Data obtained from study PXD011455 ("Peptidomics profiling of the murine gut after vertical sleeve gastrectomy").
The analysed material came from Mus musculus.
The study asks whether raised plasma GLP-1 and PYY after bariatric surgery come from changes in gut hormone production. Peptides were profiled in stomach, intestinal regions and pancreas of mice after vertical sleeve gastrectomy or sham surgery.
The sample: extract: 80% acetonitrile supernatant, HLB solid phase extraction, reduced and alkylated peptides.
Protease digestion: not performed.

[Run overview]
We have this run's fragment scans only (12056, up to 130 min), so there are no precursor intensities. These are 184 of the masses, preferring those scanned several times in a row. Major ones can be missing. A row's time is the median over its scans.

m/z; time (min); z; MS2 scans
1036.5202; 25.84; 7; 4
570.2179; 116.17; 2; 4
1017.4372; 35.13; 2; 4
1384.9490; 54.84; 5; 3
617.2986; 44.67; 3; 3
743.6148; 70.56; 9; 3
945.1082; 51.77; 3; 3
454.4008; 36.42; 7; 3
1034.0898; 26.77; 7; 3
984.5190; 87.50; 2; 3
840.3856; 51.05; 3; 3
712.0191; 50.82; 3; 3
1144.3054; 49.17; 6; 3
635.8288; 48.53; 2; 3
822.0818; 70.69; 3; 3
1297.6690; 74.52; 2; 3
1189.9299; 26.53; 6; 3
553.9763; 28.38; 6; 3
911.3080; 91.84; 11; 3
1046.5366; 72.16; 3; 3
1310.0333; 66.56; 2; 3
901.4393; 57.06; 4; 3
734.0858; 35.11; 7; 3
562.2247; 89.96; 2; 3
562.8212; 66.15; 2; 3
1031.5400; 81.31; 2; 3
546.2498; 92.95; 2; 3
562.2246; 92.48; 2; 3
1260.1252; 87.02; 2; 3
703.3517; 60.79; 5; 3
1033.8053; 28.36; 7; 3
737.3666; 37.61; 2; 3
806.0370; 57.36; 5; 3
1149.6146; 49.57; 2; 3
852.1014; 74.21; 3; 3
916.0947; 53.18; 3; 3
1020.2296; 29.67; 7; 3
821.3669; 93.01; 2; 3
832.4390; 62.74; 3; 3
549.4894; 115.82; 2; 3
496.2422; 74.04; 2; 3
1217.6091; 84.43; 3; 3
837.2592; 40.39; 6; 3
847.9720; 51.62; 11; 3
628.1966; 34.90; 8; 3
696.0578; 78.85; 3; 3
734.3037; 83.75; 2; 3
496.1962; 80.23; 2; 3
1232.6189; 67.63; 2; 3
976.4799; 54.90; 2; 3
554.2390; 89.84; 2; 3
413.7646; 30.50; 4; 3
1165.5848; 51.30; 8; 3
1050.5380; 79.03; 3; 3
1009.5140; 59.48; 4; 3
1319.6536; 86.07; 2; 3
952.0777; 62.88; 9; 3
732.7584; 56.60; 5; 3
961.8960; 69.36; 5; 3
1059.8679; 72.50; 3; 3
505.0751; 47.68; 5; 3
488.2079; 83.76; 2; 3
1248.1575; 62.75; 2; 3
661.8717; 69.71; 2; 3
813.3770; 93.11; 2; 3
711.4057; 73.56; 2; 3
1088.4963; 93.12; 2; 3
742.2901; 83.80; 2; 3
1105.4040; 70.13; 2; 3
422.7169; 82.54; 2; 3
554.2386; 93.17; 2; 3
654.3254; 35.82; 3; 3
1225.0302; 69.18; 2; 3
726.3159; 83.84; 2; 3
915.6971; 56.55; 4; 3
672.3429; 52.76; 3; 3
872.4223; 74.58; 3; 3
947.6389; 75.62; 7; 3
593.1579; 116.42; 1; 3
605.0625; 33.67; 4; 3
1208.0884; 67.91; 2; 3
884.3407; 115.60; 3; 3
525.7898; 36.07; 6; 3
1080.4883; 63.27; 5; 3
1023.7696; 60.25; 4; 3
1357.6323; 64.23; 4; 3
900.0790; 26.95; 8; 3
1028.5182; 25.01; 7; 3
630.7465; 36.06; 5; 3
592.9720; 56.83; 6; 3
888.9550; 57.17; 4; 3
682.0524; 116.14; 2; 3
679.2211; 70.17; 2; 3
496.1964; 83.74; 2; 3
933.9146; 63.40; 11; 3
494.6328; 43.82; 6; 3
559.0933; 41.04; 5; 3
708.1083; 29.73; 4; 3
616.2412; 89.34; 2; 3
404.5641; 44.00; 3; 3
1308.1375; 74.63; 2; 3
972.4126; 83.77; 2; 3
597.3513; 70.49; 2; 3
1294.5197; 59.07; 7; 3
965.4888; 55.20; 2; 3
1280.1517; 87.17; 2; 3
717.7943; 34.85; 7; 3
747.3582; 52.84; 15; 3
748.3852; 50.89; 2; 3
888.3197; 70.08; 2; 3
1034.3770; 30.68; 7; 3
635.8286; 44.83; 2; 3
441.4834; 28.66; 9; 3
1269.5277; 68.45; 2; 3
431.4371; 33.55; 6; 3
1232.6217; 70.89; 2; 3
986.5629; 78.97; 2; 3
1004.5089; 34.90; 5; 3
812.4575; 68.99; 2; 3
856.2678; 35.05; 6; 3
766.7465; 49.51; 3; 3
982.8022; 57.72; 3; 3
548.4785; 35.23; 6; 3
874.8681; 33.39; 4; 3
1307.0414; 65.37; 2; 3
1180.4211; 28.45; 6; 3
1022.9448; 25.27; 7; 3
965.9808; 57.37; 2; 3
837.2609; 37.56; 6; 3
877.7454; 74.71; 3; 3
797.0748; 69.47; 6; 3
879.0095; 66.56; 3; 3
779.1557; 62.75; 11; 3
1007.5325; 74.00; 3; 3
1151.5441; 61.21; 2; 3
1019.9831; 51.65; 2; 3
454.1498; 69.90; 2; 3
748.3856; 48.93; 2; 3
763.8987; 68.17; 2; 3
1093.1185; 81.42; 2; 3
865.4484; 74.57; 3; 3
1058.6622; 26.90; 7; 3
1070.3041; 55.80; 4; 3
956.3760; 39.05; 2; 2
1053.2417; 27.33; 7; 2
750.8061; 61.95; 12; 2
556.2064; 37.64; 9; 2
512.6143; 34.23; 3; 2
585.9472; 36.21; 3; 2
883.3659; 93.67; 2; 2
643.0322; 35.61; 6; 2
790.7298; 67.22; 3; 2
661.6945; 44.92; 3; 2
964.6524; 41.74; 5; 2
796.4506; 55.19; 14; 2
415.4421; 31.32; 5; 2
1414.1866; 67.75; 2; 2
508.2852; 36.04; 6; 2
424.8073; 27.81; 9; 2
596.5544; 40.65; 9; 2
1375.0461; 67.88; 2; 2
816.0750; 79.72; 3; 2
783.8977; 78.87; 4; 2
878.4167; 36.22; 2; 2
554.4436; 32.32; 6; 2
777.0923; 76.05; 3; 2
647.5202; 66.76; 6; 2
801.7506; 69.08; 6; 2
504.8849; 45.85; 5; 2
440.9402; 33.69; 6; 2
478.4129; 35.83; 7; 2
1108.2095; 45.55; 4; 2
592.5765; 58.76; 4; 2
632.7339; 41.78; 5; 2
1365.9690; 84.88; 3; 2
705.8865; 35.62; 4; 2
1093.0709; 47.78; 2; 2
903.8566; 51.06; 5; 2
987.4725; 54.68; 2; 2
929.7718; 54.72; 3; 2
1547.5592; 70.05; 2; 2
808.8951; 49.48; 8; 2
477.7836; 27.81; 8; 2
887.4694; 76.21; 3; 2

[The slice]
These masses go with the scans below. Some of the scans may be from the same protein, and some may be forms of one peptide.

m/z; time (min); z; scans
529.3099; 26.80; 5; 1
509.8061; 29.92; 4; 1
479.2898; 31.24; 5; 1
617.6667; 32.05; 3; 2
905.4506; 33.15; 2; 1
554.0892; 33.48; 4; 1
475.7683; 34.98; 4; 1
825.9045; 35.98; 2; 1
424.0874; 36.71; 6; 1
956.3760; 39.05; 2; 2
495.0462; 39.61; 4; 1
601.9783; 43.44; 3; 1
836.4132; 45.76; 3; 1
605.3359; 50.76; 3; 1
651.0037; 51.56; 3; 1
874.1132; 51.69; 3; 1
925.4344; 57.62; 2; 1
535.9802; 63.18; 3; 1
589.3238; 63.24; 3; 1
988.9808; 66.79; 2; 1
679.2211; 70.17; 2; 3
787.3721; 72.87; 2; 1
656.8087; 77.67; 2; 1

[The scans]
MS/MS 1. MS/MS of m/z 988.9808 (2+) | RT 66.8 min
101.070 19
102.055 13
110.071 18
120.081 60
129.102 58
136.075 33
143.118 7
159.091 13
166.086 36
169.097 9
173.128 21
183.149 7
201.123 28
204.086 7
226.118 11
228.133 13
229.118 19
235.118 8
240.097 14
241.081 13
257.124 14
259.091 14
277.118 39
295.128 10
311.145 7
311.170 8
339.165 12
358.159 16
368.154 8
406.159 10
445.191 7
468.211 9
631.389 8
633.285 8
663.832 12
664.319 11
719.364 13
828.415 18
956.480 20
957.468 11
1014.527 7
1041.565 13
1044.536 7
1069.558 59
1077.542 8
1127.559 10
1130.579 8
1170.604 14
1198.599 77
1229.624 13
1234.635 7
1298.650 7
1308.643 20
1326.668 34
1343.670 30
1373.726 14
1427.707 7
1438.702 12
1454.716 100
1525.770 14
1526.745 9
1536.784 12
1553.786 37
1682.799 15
Sequence: SLEDLNRQLEQQVEEF
Estimated probability: 99%
Interpreted peaks:
1454.716: b12
1198.599: b10
120.081: imm(F)
1069.558: b9
277.118: y2-H2O
1553.786: b13
166.086: y1
1326.668: b11
201.123: b2
173.128: a2
956.480: b8
1308.643: b11-H2O
101.070: imm(Q)
229.118: DL internal
828.415: b7
358.159: LED internal
1170.604: a10
257.124: QQ internal
259.091: EE internal
241.081: EE-H2O internal
102.055: imm(E)
1041.565: a9
228.133: LN internal
663.832: b11²⁺
295.128: y2
406.159: y3-H2O
633.285: y5-H2O
445.191: b4

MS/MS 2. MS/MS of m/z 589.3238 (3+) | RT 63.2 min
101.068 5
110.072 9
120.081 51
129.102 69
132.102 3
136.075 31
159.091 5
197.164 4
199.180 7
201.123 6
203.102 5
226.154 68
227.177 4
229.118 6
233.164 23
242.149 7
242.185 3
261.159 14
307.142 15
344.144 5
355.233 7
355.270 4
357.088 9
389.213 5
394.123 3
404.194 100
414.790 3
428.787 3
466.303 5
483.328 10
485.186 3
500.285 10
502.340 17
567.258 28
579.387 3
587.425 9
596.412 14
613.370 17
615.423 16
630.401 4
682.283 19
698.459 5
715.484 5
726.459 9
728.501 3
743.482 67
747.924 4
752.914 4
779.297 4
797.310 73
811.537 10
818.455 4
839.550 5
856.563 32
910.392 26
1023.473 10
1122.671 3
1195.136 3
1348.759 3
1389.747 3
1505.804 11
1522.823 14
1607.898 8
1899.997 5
Sequence: FLKIIQLLDDYPKC[Carbamidomethyl]
Estimated probability: 99%
Interpreted peaks:
404.194: y3
797.310: y6
226.154: PK internal
743.482: b6
120.081: imm(F)
856.563: b7
136.075: imm(Y)
567.258: y4
910.392: y7
233.164: a2
682.283: y5
502.340: b4
615.423: b5
307.142: y2
261.159: b2
1505.804: y12
483.328: KIIQ internal
1023.473: y8
726.459: b6-NH3
587.425: a5
355.233: IIQ internal
242.149: IQ internal
201.123: LD-CO internal
229.118: LD internal
344.144: LDD internal
715.484: a6
839.550: b7-NH3
779.297: y6-H2O
355.270: LKI internal
428.787: b7²⁺
242.185: LK internal
394.123: DDY internal

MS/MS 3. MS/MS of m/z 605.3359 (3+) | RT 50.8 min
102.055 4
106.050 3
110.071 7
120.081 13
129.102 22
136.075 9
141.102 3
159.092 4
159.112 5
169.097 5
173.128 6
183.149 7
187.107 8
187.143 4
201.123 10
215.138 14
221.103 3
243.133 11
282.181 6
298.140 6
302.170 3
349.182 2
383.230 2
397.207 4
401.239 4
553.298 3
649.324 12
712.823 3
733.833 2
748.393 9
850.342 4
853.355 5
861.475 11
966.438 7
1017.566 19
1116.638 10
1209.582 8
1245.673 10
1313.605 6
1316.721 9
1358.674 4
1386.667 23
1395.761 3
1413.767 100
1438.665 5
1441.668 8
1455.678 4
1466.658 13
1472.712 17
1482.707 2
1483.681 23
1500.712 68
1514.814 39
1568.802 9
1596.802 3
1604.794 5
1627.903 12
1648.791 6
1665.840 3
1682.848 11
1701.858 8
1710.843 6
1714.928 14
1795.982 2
Sequence: VSITPAEVGVLVGKDRSS
Estimated probability: 90%
Interpreted peaks:
1413.767: y14
1514.814: y15
1017.566: y10
1714.928: y17
215.138: IT internal
1627.903: y16
649.324: y6
861.475: y8
1245.673: y12
1116.638: y11
201.123: SI internal
1316.721: y13
748.393: y7
187.107: b2
298.140: PAE internal
282.181: b3-H2O
173.128: SI-CO internal
159.112: a2
169.097: b2-H2O
102.055: imm(E)
401.239: b4
397.207: PAEV internal
187.143: IT-CO internal
302.170: SIT internal
1395.761: y14-H2O
106.050: y1
553.298: PAEVGV internal
349.182: y3
383.230: b4-H2O

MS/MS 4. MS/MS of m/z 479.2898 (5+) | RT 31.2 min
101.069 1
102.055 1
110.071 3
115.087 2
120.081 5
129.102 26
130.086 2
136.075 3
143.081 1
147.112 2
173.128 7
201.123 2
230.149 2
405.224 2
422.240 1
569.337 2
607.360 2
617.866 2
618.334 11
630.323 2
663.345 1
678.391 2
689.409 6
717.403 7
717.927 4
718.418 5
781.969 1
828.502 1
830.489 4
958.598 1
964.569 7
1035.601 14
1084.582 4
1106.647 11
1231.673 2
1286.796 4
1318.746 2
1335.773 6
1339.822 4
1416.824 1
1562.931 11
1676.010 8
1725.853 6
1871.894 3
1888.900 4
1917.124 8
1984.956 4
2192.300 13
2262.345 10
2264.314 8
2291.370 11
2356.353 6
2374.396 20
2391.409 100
Sequence: TVRFNVLKVTKAAGTKKQFQK
Estimated probability: 99%
Interpreted peaks:
129.102: y1-H2O
1035.601: y9
2192.300: y19
618.334: b5
1106.647: y10
1562.931: y14
2291.370: y20
1676.010: y15
964.569: y8
717.403: b6
173.128: a2
1335.773: y12
689.409: a6
120.081: imm(F)
830.489: b7
1286.796: b11
717.927: y13²⁺
1339.822: b12-H2O
147.112: y1
678.391: y5
130.086: y1-NH3
1318.746: y12-NH3
617.866: y11²⁺
201.123: b2
422.240: y3
1416.824: y13-H2O
781.969: y14²⁺

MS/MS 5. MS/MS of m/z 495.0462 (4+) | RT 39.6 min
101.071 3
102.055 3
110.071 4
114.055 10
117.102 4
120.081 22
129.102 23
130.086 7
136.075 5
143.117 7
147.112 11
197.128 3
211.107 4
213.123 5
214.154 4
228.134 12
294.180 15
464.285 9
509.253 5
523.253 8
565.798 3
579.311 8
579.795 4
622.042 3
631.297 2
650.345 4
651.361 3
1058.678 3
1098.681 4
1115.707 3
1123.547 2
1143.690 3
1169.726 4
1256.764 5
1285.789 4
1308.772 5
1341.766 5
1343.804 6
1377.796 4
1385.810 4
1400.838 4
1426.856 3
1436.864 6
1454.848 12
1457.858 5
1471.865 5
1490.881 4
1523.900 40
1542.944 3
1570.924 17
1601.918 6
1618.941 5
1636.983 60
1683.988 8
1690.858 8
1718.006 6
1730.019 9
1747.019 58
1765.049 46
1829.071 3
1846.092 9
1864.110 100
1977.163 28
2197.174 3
Sequence: [Acetyl]-AVQISKKRKFVADGIFK
Estimated probability: 99%
Interpreted peaks:
1864.110: y16
1636.983: y14
1747.019: y15-H2O
1765.049: y15
1523.900: y13
1977.163: parent
129.102: y1-H2O
120.081: imm(F)
294.180: y2
228.134: VQ internal
147.112: y1
114.055: b1
464.285: y4
1846.092: y16-H2O
579.311: y5
1683.988: b15
130.086: y1-NH3
1436.864: y12
1308.772: y11
213.123: b2
650.345: y6
101.071: imm(Q)
622.042: y16³⁺

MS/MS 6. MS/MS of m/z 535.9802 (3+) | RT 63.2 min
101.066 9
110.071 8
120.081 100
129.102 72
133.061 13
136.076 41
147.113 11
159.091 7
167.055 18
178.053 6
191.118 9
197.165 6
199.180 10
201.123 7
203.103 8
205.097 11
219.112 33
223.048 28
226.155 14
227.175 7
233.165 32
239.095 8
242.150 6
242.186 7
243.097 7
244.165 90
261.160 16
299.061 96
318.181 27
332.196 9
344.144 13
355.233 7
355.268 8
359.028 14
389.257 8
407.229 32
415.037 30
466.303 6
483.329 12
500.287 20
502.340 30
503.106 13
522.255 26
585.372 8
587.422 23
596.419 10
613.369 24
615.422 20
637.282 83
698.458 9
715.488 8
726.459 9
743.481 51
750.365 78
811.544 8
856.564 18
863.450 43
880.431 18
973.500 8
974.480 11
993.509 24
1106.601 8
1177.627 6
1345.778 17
Relative to scan 2, the neutral mass is about 160.03 Da lighter. Recurring here: that scan's b2, b4, b5, b6 and b7. Moved by the same mass: that scan's y2 to 147.113 (y1 here), y3 to 244.165 (y2 here), y4 to 407.229 (y3 here), y5 to 522.255 (y4 here), y6 to 637.282 (y5 here).
Sequence: FLKIIQLLDDYPK
Estimated probability: 99%
Interpreted peaks:
120.081: imm(F)
244.165: y2
637.282: y5
750.365: y6
129.102: y1-H2O
743.481: b6
863.450: y7
136.076: imm(Y)
233.165: a2
407.229: y3
502.340: b4
522.255: y4
615.422: b5
856.564: b7
1345.778: y11
261.160: b2
226.155: y2-H2O
344.144: LDD internal
483.329: KIIQ internal
147.113: y1
974.480: y8-NH3
199.180: II-CO internal
726.459: b6-NH3
715.488: a6
973.500: y8-H2O
355.268: LKI internal
389.257: b3
355.233: IIQ internal
242.186: LK internal
227.175: II internal
242.150: IQ internal

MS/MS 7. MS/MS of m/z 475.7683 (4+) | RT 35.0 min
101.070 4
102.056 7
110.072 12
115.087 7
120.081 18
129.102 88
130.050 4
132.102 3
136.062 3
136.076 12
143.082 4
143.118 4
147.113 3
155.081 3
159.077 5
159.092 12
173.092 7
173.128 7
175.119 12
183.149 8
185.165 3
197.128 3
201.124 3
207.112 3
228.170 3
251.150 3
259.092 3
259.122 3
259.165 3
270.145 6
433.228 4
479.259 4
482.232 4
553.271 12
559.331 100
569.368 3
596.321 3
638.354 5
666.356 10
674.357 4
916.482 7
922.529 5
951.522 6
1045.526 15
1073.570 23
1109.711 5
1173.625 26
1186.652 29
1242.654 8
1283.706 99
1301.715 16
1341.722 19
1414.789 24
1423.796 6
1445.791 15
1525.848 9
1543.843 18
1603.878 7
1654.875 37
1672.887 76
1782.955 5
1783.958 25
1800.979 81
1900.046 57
Sequence: VKEEIKKELEDLRDR
Estimated probability: 99%
Interpreted peaks:
559.331: y4
1283.706: y10-H2O
1800.979: y14
1672.887: y13
1900.046: parent
1654.875: y13-H2O
1173.625: y9
1783.958: y14-NH3
1414.789: y11
1341.722: b11
1543.843: y12
1301.715: y10
1045.526: y8
175.119: y1
916.482: y7
102.056: imm(E)
1782.955: y14-H2O
674.357: y5
228.170: b2
259.092: EE internal

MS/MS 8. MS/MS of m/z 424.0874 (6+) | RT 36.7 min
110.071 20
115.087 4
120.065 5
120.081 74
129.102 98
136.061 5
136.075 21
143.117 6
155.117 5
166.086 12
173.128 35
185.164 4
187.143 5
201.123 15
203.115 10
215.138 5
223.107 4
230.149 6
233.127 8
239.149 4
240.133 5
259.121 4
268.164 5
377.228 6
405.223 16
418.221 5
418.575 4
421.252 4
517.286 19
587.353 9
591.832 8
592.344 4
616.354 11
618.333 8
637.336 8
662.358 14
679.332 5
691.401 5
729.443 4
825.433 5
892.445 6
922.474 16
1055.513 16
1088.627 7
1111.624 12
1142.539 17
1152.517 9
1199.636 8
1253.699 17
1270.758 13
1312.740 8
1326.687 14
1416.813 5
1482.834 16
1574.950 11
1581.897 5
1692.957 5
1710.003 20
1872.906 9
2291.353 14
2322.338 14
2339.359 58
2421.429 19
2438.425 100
Against scan 4, the neutral mass is about 147.07 Da heavier. The peaks in common include that scan's b2 and b5. Moved by the same mass, divided by the ion's charge: that scan's y8 to 1111.624 (y9 here), y10 to 1253.699 (y11 here), y11²⁺ to 691.401 (y12²⁺ here), y12 to 1482.834 (y13 here), y14 to 1710.003 (y15 here).
Sequence: TVRFNVLKVTKAAGTKKQFQKF
Estimated probability: 99%
Interpreted peaks:
2438.425: y21
120.081: imm(F)
2339.359: y20
173.128: a2
1710.003: y15
517.286: VRFN internal
2421.429: y21-NH3
1253.699: y11
1482.834: y13
201.123: b2
2322.338: y20-NH3
166.086: y1
1111.624: y9
591.832: y10²⁺
618.333: b5
230.149: TK internal
418.221: RFN internal
1692.957: y15-NH3
691.401: y12²⁺
1581.897: y14
418.575: y11³⁺
421.252: parent-NH3⁶⁺

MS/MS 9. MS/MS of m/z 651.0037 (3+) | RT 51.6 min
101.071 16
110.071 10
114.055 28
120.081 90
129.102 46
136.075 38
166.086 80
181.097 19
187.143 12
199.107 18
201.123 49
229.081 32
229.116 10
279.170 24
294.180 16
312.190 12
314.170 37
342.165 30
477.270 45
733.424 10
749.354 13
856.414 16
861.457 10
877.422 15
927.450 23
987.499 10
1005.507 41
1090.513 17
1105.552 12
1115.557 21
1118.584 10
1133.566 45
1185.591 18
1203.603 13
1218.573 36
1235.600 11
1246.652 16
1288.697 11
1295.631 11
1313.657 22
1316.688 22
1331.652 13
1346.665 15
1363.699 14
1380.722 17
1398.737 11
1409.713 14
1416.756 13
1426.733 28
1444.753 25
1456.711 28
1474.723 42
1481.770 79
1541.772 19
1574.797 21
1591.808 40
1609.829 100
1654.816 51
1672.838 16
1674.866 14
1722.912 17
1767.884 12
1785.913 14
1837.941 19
Sequence: [Acetyl]-ADIQTERAYQKQPTIF
Estimated probability: 99%
Interpreted peaks:
1609.829: y13
120.081: imm(F)
166.086: y1
1481.770: y12
1654.816: b14-H2O
201.123: DI-CO internal
477.270: y4
1474.723: b12
1591.808: y13-H2O
136.075: imm(Y)
314.170: a3
1218.573: b10
229.081: b2
342.165: b3
1456.711: b12-H2O
114.055: b1
279.170: y2
927.450: b8
1837.941: y15
181.097: PT-H2O internal
199.107: PT internal
1722.912: y14
1090.513: b9
1380.722: y11
856.414: b7
101.071: imm(Q)
294.180: PTI-H2O internal
1672.838: b14
1346.665: b11
1363.699: y11-NH3
1785.913: b15
1767.884: b15-H2O
312.190: PTI internal
229.116: DI internal
733.424: y6

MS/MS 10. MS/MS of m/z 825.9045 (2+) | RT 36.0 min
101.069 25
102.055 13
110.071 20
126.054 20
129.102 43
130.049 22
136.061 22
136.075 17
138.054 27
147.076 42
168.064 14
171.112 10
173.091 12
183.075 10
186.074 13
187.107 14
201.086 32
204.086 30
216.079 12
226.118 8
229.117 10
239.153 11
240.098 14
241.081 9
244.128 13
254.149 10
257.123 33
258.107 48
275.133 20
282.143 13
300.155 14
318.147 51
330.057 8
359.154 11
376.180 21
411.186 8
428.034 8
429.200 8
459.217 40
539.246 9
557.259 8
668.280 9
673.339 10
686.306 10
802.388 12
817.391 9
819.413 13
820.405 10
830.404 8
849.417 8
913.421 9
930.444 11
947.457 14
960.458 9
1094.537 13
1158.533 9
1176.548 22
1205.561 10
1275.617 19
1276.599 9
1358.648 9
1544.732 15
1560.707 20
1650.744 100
Sequence: EAVEQFQKTDVTQQ
Estimated probability: 99%
Interpreted peaks:
258.107: y2-NH3
147.076: y1
257.123: y2-H2O
201.086: b2
101.069: imm(Q)
1176.548: b10
130.049: y1-NH3
376.180: y3
275.133: y2
1275.617: b11
300.155: b3
819.413: y7
1094.537: y9
282.143: b3-H2O
102.055: a1
802.388: y7-NH3
173.091: a2
930.444: y8-NH3
359.154: y3-NH3
183.075: b2-H2O
1205.561: y10-NH3
686.306: b6-H2O
817.391: parent-NH3²⁺
539.246: b5-H2O
1158.533: b10-H2O
1358.648: b12-H2O
557.259: b5
411.186: b4-H2O
429.200: b4

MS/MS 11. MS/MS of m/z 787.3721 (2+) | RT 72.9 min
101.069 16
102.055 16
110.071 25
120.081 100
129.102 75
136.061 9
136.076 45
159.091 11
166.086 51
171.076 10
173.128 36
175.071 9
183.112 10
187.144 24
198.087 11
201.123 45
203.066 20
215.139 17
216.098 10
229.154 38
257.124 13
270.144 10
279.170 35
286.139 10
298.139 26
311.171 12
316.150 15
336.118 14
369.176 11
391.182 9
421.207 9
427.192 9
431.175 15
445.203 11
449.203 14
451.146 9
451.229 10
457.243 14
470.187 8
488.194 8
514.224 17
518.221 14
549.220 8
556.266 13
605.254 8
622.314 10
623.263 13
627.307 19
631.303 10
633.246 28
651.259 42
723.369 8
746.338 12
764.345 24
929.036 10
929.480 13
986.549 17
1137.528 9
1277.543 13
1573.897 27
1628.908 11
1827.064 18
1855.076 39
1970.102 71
Sequence: DSLDGYISTQGASLF
Estimated probability: 99%
Interpreted peaks:
120.081: imm(F)
166.086: y1
136.076: imm(Y)
651.259: b6
279.170: y2
633.246: b6-H2O
298.139: b3-H2O
764.345: b7
203.066: b2
431.175: b4
316.150: b3
336.118: DGY internal
449.203: LDGY internal
257.124: QGA internal
623.263: a6
746.338: b7-H2O
198.087: GAS-H2O internal
622.314: y6
216.098: GAS internal
286.139: LDG internal
421.207: GYIS internal
175.071: a2
488.194: b5
723.369: y7
470.187: b5-H2O

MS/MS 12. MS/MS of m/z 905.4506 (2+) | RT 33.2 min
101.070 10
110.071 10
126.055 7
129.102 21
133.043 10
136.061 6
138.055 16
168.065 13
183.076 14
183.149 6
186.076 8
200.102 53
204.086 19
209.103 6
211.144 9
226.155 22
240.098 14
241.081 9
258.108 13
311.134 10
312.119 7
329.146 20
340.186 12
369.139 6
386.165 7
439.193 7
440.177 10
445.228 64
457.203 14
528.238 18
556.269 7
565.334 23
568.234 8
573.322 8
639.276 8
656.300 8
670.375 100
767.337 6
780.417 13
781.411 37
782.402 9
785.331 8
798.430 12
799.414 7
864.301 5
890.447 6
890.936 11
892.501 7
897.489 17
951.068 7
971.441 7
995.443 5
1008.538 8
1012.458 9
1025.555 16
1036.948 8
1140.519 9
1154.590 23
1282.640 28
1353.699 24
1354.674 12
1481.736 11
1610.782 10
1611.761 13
Sequence: AQEQAQEQVQPKPLES
Estimated probability: 99%
Interpreted peaks:
670.375: y6
445.228: y4
200.102: b2
781.411: y7-NH3
1282.640: y11
1353.699: y12
1154.590: y10
565.334: PKPLE internal
226.155: PK internal
329.146: b3
528.238: b5
897.489: y8
1025.555: y9
457.203: b4
183.076: b2-NH3
240.098: QE-H2O internal
780.417: y7-H2O
258.108: QE internal
798.430: y7
340.186: PLE internal
1481.736: y13
440.177: b4-NH3
101.070: imm(Q)
1610.782: y14
311.134: b3-H2O
1140.519: b10
1012.458: b9
211.144: PL internal
656.300: b6
573.322: y5
1008.538: y9-NH3
639.276: b6-NH3
785.331: b7
312.119: b3-NH3
386.165: QEQ internal
439.193: b4-H2O
767.337: b7-H2O
183.149: PL-CO internal
995.443: b9-NH3

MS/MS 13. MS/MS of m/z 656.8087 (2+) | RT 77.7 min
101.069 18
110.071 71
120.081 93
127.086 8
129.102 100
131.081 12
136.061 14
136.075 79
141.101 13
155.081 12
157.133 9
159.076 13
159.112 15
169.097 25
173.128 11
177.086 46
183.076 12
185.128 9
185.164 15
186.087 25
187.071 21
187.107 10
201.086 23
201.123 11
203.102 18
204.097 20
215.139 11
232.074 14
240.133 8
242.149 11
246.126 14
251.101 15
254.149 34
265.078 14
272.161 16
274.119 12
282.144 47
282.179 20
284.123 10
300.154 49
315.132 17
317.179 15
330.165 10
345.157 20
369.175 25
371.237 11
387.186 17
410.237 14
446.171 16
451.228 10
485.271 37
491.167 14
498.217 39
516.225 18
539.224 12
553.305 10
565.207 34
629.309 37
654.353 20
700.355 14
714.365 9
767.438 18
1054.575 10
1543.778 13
Sequence: [Acetyl]-ASVSELAC[Carbamidomethyl]IYSA
Estimated probability: 99%
Interpreted peaks:
136.075: imm(Y)
300.154: b3
282.144: b3-H2O
177.086: y2
498.217: b5-H2O
629.309: b6
369.175: b4-H2O
201.086: b2
345.157: LAC[Carbamidomethyl] internal
516.225: b5
387.186: b4
272.161: a3
700.355: b7
159.076: y2-H2O
183.076: b2-H2O
330.165: SEL internal

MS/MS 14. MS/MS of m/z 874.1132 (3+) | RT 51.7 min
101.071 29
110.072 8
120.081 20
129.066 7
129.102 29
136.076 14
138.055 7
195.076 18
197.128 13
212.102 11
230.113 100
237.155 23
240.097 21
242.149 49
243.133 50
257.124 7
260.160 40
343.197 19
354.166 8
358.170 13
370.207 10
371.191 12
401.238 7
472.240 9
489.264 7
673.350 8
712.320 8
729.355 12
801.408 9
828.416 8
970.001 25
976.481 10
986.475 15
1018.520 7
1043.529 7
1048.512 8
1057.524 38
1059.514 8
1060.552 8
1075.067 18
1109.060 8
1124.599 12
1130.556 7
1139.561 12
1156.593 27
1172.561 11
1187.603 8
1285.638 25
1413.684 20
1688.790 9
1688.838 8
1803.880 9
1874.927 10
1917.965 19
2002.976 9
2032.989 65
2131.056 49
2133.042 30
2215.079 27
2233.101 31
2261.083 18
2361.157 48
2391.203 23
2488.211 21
Sequence: TQLSNNAKEAVEQFQKTDVTQQL
Estimated probability: 99%
Interpreted peaks:
230.113: b2
2032.989: b18
243.133: y2-NH3
242.149: y2-H2O
2361.157: b21
260.160: y2
1057.524: b10
2233.101: b20
101.071: imm(Q)
1156.593: b11
2215.079: b20-H2O
1285.638: b12
2391.203: y21
120.081: imm(F)
1413.684: b13
343.197: b3
1917.965: b17
2261.083: y20-NH3
986.475: b9
358.170: TQQ internal
371.191: y3-NH3
729.355: b7
1139.561: y20²⁺
1172.561: b21-NH3²⁺
212.102: b2-H2O
1874.927: y16-NH3
370.207: y3-H2O
472.240: y4-NH3
1060.552: y9
1187.603: y21-NH3²⁺
712.320: b7-NH3
1688.838: b15
1130.556: y20-H2O²⁺
257.124: QQ internal
489.264: y4
1043.529: y9-NH3

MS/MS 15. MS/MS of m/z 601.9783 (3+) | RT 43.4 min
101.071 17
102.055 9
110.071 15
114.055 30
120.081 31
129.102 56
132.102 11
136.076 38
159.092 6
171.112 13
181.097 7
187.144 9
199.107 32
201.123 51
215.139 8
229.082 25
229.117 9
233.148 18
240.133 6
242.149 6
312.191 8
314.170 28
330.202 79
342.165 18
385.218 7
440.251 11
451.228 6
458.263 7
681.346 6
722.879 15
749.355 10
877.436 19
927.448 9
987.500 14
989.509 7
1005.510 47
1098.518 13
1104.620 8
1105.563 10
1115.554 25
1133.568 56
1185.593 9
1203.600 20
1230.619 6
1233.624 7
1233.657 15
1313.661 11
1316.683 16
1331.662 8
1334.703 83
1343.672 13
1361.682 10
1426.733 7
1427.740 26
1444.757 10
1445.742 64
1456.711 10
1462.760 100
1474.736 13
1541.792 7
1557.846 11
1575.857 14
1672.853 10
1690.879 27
Compared with scan 9, the neutral mass is about 147.08 Da lighter. The peaks in common include that scan's b1, b2, b3, b8, b12 and b14. Shifted by that mass: scan 9's y4 to 330.202 (y3 here), y11 to 1233.657 (y10 here), y12 to 1334.703 (y11 here), y13 to 1462.760 (y12 here), y14 to 1575.857 (y13 here).
Sequence: [Acetyl]-ADIQTERAYQKQPTI
Estimated probability: 99%
Interpreted peaks:
1462.760: y12
1334.703: y11
330.202: y3
1445.742: y12-NH3
201.123: DI-CO internal
136.076: imm(Y)
199.107: PT internal
114.055: b1
314.170: a3
1690.879: y14
229.082: b2
233.148: y2
342.165: b3
101.071: imm(Q)
1316.683: y11-H2O
1233.657: y10
722.879: y12-H2O²⁺
1575.857: y13
171.112: PT-CO internal
1474.736: b12
1557.846: y13-H2O
132.102: y1
440.251: y4-H2O
1444.757: y12-H2O
1672.853: b14
1456.711: b12-H2O
229.117: DI internal
927.448: b8
102.055: imm(E)
312.191: y3-H2O
1104.620: y9
215.139: y2-H2O
385.218: QKQ internal
181.097: PT-H2O internal
458.263: y4
242.149: IQ internal

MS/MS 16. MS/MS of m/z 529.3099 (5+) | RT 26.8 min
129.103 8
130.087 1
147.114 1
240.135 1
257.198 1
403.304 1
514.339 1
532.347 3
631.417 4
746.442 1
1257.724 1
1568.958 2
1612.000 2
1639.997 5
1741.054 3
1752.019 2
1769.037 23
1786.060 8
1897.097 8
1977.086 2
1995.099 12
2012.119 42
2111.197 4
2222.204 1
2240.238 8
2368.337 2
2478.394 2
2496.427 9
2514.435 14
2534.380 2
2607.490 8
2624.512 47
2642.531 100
Sequence: ARLFGIRAKRAKEAAEQDVEKKK
Estimated probability: 90%
Interpreted peaks:
2642.531: parent
2012.119: b18
1769.037: b16
1995.099: b18-NH3
2496.427: b22
1897.097: b17
129.103: y1-H2O
2240.238: b20
1639.997: b15
631.417: y5
2111.197: b19
532.347: y4
1741.054: a16
1612.000: a15
1752.019: b16-NH3
2368.337: b21
1568.958: b14
514.339: y4-H2O
746.442: y6
147.114: y1
403.304: y3
130.087: y1-NH3
257.198: y2-H2O

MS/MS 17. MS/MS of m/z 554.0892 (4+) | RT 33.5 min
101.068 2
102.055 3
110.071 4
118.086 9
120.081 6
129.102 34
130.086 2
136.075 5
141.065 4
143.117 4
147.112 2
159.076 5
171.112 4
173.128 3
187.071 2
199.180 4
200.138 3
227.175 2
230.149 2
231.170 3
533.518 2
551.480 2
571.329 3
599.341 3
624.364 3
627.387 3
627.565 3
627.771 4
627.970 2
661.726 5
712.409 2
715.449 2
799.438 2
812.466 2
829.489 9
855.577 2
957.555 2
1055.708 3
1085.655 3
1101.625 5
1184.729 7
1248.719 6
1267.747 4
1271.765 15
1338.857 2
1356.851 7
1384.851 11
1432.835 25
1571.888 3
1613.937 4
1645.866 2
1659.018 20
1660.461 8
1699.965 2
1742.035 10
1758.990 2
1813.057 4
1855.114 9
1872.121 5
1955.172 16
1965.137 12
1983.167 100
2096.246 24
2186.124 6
Sequence: VAAKKTKKSLESINSRLQLV
Estimated probability: 99%
Interpreted peaks:
1983.167: b18
2096.246: b19
1955.172: y17-NH3
1271.765: b12
1965.137: b18-H2O
1384.851: b13
1742.035: b16
118.086: y1
1855.114: b17
829.489: y7
1184.729: b11
1356.851: a13
661.726: b18³⁺
171.112: b2
143.117: a2
231.170: y2
627.387: b12-H2O²⁺
102.055: imm(E)
200.138: AK internal
715.449: y6
812.466: y7-NH3
230.149: KT internal
855.577: b8

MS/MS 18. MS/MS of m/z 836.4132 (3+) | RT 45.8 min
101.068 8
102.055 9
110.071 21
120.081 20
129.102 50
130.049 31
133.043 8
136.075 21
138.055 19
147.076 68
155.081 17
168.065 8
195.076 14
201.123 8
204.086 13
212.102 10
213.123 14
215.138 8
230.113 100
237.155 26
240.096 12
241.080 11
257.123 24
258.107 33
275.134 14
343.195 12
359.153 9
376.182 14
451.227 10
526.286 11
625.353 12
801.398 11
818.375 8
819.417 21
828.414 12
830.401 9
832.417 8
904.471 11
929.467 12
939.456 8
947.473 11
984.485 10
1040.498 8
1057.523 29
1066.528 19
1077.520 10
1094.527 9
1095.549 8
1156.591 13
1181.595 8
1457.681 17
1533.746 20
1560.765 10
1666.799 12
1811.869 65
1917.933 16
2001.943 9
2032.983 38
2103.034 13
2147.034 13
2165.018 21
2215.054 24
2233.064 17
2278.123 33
Relative to scan 14, this peptide measures about 113.10 Da lighter. Recurring here: that scan's b2, b3, b10, b11 and b18. Shifted by that mass: scan 14's y9 to 947.473 (y8 here), y21 to 2278.123 (y20 here).
Sequence: TQLSNNAKEAVEQFQKTDVTQQ
Estimated probability: 90%
Interpreted peaks:
230.113: b2
147.076: y1
2032.983: b18
258.107: y2-NH3
2278.123: y20
130.049: y1-NH3
1057.523: b10
257.123: y2-H2O
819.417: y7
120.081: imm(F)
1066.528: b19²⁺
376.182: y3
275.134: y2
2147.034: y19-H2O
1156.591: b11
343.195: b3
929.467: y8-H2O
947.473: y8
212.102: b2-H2O
1560.765: b14
1077.520: y9-NH3
102.055: imm(E)
359.153: y3-NH3
1040.498: b10-NH3
201.123: LS internal

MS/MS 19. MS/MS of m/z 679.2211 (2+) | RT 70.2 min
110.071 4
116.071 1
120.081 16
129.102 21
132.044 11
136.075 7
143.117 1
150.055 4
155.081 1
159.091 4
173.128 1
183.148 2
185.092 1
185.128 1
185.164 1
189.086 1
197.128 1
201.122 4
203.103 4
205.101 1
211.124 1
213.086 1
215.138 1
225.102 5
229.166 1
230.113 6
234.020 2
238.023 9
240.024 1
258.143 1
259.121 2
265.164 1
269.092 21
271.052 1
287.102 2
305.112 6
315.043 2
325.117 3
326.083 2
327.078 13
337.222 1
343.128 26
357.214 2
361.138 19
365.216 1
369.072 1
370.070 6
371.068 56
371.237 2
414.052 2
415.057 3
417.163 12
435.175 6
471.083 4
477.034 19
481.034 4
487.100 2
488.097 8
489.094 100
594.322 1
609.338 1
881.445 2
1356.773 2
Sequence: no reliable match

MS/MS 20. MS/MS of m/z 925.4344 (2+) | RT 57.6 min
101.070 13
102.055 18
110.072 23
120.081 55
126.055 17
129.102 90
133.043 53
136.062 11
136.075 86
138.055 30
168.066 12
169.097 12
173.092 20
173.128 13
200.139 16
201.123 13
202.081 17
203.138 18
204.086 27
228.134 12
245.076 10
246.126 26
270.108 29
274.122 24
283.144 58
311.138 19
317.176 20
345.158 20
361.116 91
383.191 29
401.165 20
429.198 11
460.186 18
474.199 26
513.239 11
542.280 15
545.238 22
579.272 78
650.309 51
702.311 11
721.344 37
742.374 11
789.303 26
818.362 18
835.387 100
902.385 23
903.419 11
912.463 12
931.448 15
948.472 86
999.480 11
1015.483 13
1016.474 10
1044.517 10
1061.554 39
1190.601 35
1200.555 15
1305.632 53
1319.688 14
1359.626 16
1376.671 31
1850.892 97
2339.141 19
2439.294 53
Sequence: AEC[Carbamidomethyl]LADELINAAKGSSNS
Estimated probability: 99%
Interpreted peaks:
835.387: y9
361.116: b3
948.472: y10
579.272: y6
133.043: imm(C(cam))
1305.632: y13
650.309: y7
1061.554: y11
721.344: y8
1190.601: y12
1376.671: y14
474.199: b4
246.126: C[Carbamidomethyl]L-CO internal
789.303: b7
274.122: C[Carbamidomethyl]L internal
902.385: b8
545.238: b5
345.158: C[Carbamidomethyl]LA internal
173.092: a2
818.362: y9-NH3
460.186: C[Carbamidomethyl]LAD internal
102.055: imm(E)
202.081: y2-H2O
1359.626: y14-NH3
200.139: AK internal
1200.555: b11
931.448: y10-NH3
1015.483: b9
228.134: IN internal
429.198: LADE internal
1044.517: y11-NH3
245.076: DE internal

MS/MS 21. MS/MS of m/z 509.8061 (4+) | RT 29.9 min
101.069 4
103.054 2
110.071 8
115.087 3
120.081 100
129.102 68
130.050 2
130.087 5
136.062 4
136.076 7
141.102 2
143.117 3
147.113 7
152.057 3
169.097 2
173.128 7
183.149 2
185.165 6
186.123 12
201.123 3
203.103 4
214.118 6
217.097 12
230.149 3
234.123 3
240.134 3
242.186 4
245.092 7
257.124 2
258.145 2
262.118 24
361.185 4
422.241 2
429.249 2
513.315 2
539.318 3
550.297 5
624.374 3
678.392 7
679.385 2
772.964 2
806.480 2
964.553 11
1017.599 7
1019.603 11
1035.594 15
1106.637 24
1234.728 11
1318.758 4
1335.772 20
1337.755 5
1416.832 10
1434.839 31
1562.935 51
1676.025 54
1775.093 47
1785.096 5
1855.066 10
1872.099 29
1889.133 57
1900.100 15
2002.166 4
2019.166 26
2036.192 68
Compared with scan 4, the neutral mass is about 356.22 Da lighter. Shared peaks include scan 4's y3, y5, y8, y9, y10, y12, y14 and y15. Moved by the same mass: that scan's b5 to 262.118 (b2 here), b6 to 361.185 (b3 here).
Sequence: FNVLKVTKAAGTKKQFQK
Estimated probability: 99%
Interpreted peaks:
120.081: imm(F)
2036.192: parent
129.102: y1-H2O
1889.133: y17
1676.025: y15
1562.935: y14
1775.093: y16
1434.839: y13
1872.099: b17-H2O
1106.637: y10
262.118: b2
1335.772: y12
1035.594: y9
186.123: NV-CO internal
964.553: y8
1234.728: y11
1416.832: y13-H2O
678.392: y5
245.092: b2-NH3
147.113: y1
173.128: VT-CO internal
214.118: NV internal
130.087: y1-NH3
550.297: y4
1318.758: y12-NH3
242.186: LK internal
361.185: b3
101.069: imm(Q)
230.149: TK internal
201.123: VT internal
234.123: a2
772.964: y14-H2O²⁺
422.241: y3
806.480: y6
258.145: y2-NH3

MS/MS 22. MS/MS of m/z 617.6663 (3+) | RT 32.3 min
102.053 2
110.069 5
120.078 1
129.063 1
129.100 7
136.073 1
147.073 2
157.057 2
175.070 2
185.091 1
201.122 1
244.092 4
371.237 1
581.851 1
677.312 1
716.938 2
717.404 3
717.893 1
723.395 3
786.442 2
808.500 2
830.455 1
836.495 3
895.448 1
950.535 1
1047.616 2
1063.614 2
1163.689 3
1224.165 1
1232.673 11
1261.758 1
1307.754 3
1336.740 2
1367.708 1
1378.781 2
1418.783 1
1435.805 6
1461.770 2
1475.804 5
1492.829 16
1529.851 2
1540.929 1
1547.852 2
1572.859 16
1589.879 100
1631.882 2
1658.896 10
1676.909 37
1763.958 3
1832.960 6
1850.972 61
Sequence: SSSPGGAYVTRSSAVRLR
Estimated probability: 90%
Interpreted peaks:
1589.879: y15
1850.972: parent
1676.909: y16
1492.829: y14
1572.859: y15-NH3
1658.896: y16-H2O
1435.805: y13
1475.804: y14-NH3
244.092: b3-H2O
1307.754: y11
157.057: b2-H2O
147.073: a2
175.070: b2
786.442: y15-H2O²⁺
1378.781: y12
1418.783: y13-NH3
136.073: imm(Y)
185.091: SP internal
201.122: VT internal

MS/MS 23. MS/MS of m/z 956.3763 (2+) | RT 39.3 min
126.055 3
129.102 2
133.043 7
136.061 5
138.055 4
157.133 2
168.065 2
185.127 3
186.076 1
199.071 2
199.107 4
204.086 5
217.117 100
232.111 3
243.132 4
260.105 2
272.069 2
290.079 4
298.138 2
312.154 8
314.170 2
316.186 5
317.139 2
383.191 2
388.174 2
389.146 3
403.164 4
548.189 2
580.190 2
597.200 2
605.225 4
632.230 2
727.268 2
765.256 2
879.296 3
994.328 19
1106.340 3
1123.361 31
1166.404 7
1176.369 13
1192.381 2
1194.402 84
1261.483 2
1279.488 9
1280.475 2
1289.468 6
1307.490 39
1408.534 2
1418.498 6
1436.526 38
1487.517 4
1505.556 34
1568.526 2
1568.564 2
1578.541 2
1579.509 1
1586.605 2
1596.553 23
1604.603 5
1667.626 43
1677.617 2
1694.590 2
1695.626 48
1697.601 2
Sequence: RC[Carbamidomethyl]AGC[Carbamidomethyl]C[Carbamidomethyl]NDEALEC[Carbamidomethyl]VPT
Estimated probability: 99%
Interpreted peaks:
217.117: y2
1194.402: b10
1695.626: b14
1667.626: a14
1307.490: b11
1436.526: b12
1123.361: b9
1596.553: b13
994.328: b8
1279.488: a11
133.043: imm(C(cam))
1166.404: a10
1289.468: b11-H2O
316.186: y3
403.164: LEC[Carbamidomethyl] internal
290.079: EC[Carbamidomethyl] internal
605.225: b5
199.107: y2-H2O
243.132: LE internal
879.296: b7
232.111: C[Carbamidomethyl]V-CO internal
1106.340: b9-NH3
185.127: AL internal
389.146: EC[Carbamidomethyl]V internal
1578.541: b13-H2O
1568.564: a13
1408.534: a12
765.256: b6
388.174: b3
272.069: EC[Carbamidomethyl]-H2O internal
1677.617: b14-H2O
260.105: C[Carbamidomethyl]V internal
314.170: EAL internal
157.133: AL-CO internal
317.139: b2

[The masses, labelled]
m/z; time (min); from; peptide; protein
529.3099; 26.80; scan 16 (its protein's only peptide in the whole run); ARLFGIRAKRAKEAAEQDVEKKK; Rpl13 (rests on one peptide)
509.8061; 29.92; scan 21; FNVLKVTKAAGTKKQFQK; Rps11
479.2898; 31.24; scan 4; TVRFNVLKVTKAAGTKKQFQK; Rps11
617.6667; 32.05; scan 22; SSSPGGAYVTRSSAVRLR; Vim
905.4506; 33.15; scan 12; AQEQAQEQVQPKPLES; Apoa4
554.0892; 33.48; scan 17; VAAKKTKKSLESINSRLQLV; Rpl30
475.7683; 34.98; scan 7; VKEEIKKELEDLRDR; Apoa4
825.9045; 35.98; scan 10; EAVEQFQKTDVTQQ; Apoa4
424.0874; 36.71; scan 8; TVRFNVLKVTKAAGTKKQFQKF; Rps11
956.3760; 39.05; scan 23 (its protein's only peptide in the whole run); RC[Carbamidomethyl]AGC[Carbamidomethyl]C[Carbamidomethyl]NDEALEC[Carbamidomethyl]VPT; Vegfa (rests on one peptide)
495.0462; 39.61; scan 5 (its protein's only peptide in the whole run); [Acetyl]-AVQISKKRKFVADGIFK; Rps3 (rests on one peptide)
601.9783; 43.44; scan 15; [Acetyl]-ADIQTERAYQKQPTI; Rps11
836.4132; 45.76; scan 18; TQLSNNAKEAVEQFQKTDVTQQ; Apoa4
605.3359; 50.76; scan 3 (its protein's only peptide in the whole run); VSITPAEVGVLVGKDRSS; Pfn1 (rests on one peptide)
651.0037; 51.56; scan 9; [Acetyl]-ADIQTERAYQKQPTIF; Rps11
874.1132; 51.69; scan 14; TQLSNNAKEAVEQFQKTDVTQQL; Apoa4
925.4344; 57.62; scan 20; AEC[Carbamidomethyl]LADELINAAKGSSNS; Rps5
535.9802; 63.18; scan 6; FLKIIQLLDDYPK; Rplp0
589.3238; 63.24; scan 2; FLKIIQLLDDYPKC[Carbamidomethyl]; Rplp0
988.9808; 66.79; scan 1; SLEDLNRQLEQQVEEF; Apoa4
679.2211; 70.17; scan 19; not assigned; -
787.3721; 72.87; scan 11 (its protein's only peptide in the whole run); DSLDGYISTQGASLF; Plg (rests on one peptide)
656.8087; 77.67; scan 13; [Acetyl]-ASVSELAC[Carbamidomethyl]IYSA; Rplp1

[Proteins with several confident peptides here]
- Scans 1, 7, 10, 12, 14 and 18: 6 peptides of Apolipoprotein A-IV (Apoa4, P06728). These scans cover residues 36-58, 98-112, 288-303 and 380-395 of its 395 residues.
- Scans 2 and 6: 2 peptides of Large ribosomal subunit protein uL10 (Rplp0, P14869). These scans cover residues 14-27 of its 317 residues.
- Scans 4, 8, 9, 15 and 21: 5 peptides of Small ribosomal subunit protein uS17 (Rps11, P62281). These scans cover residues 2-17 and 137-158 of its 158 residues.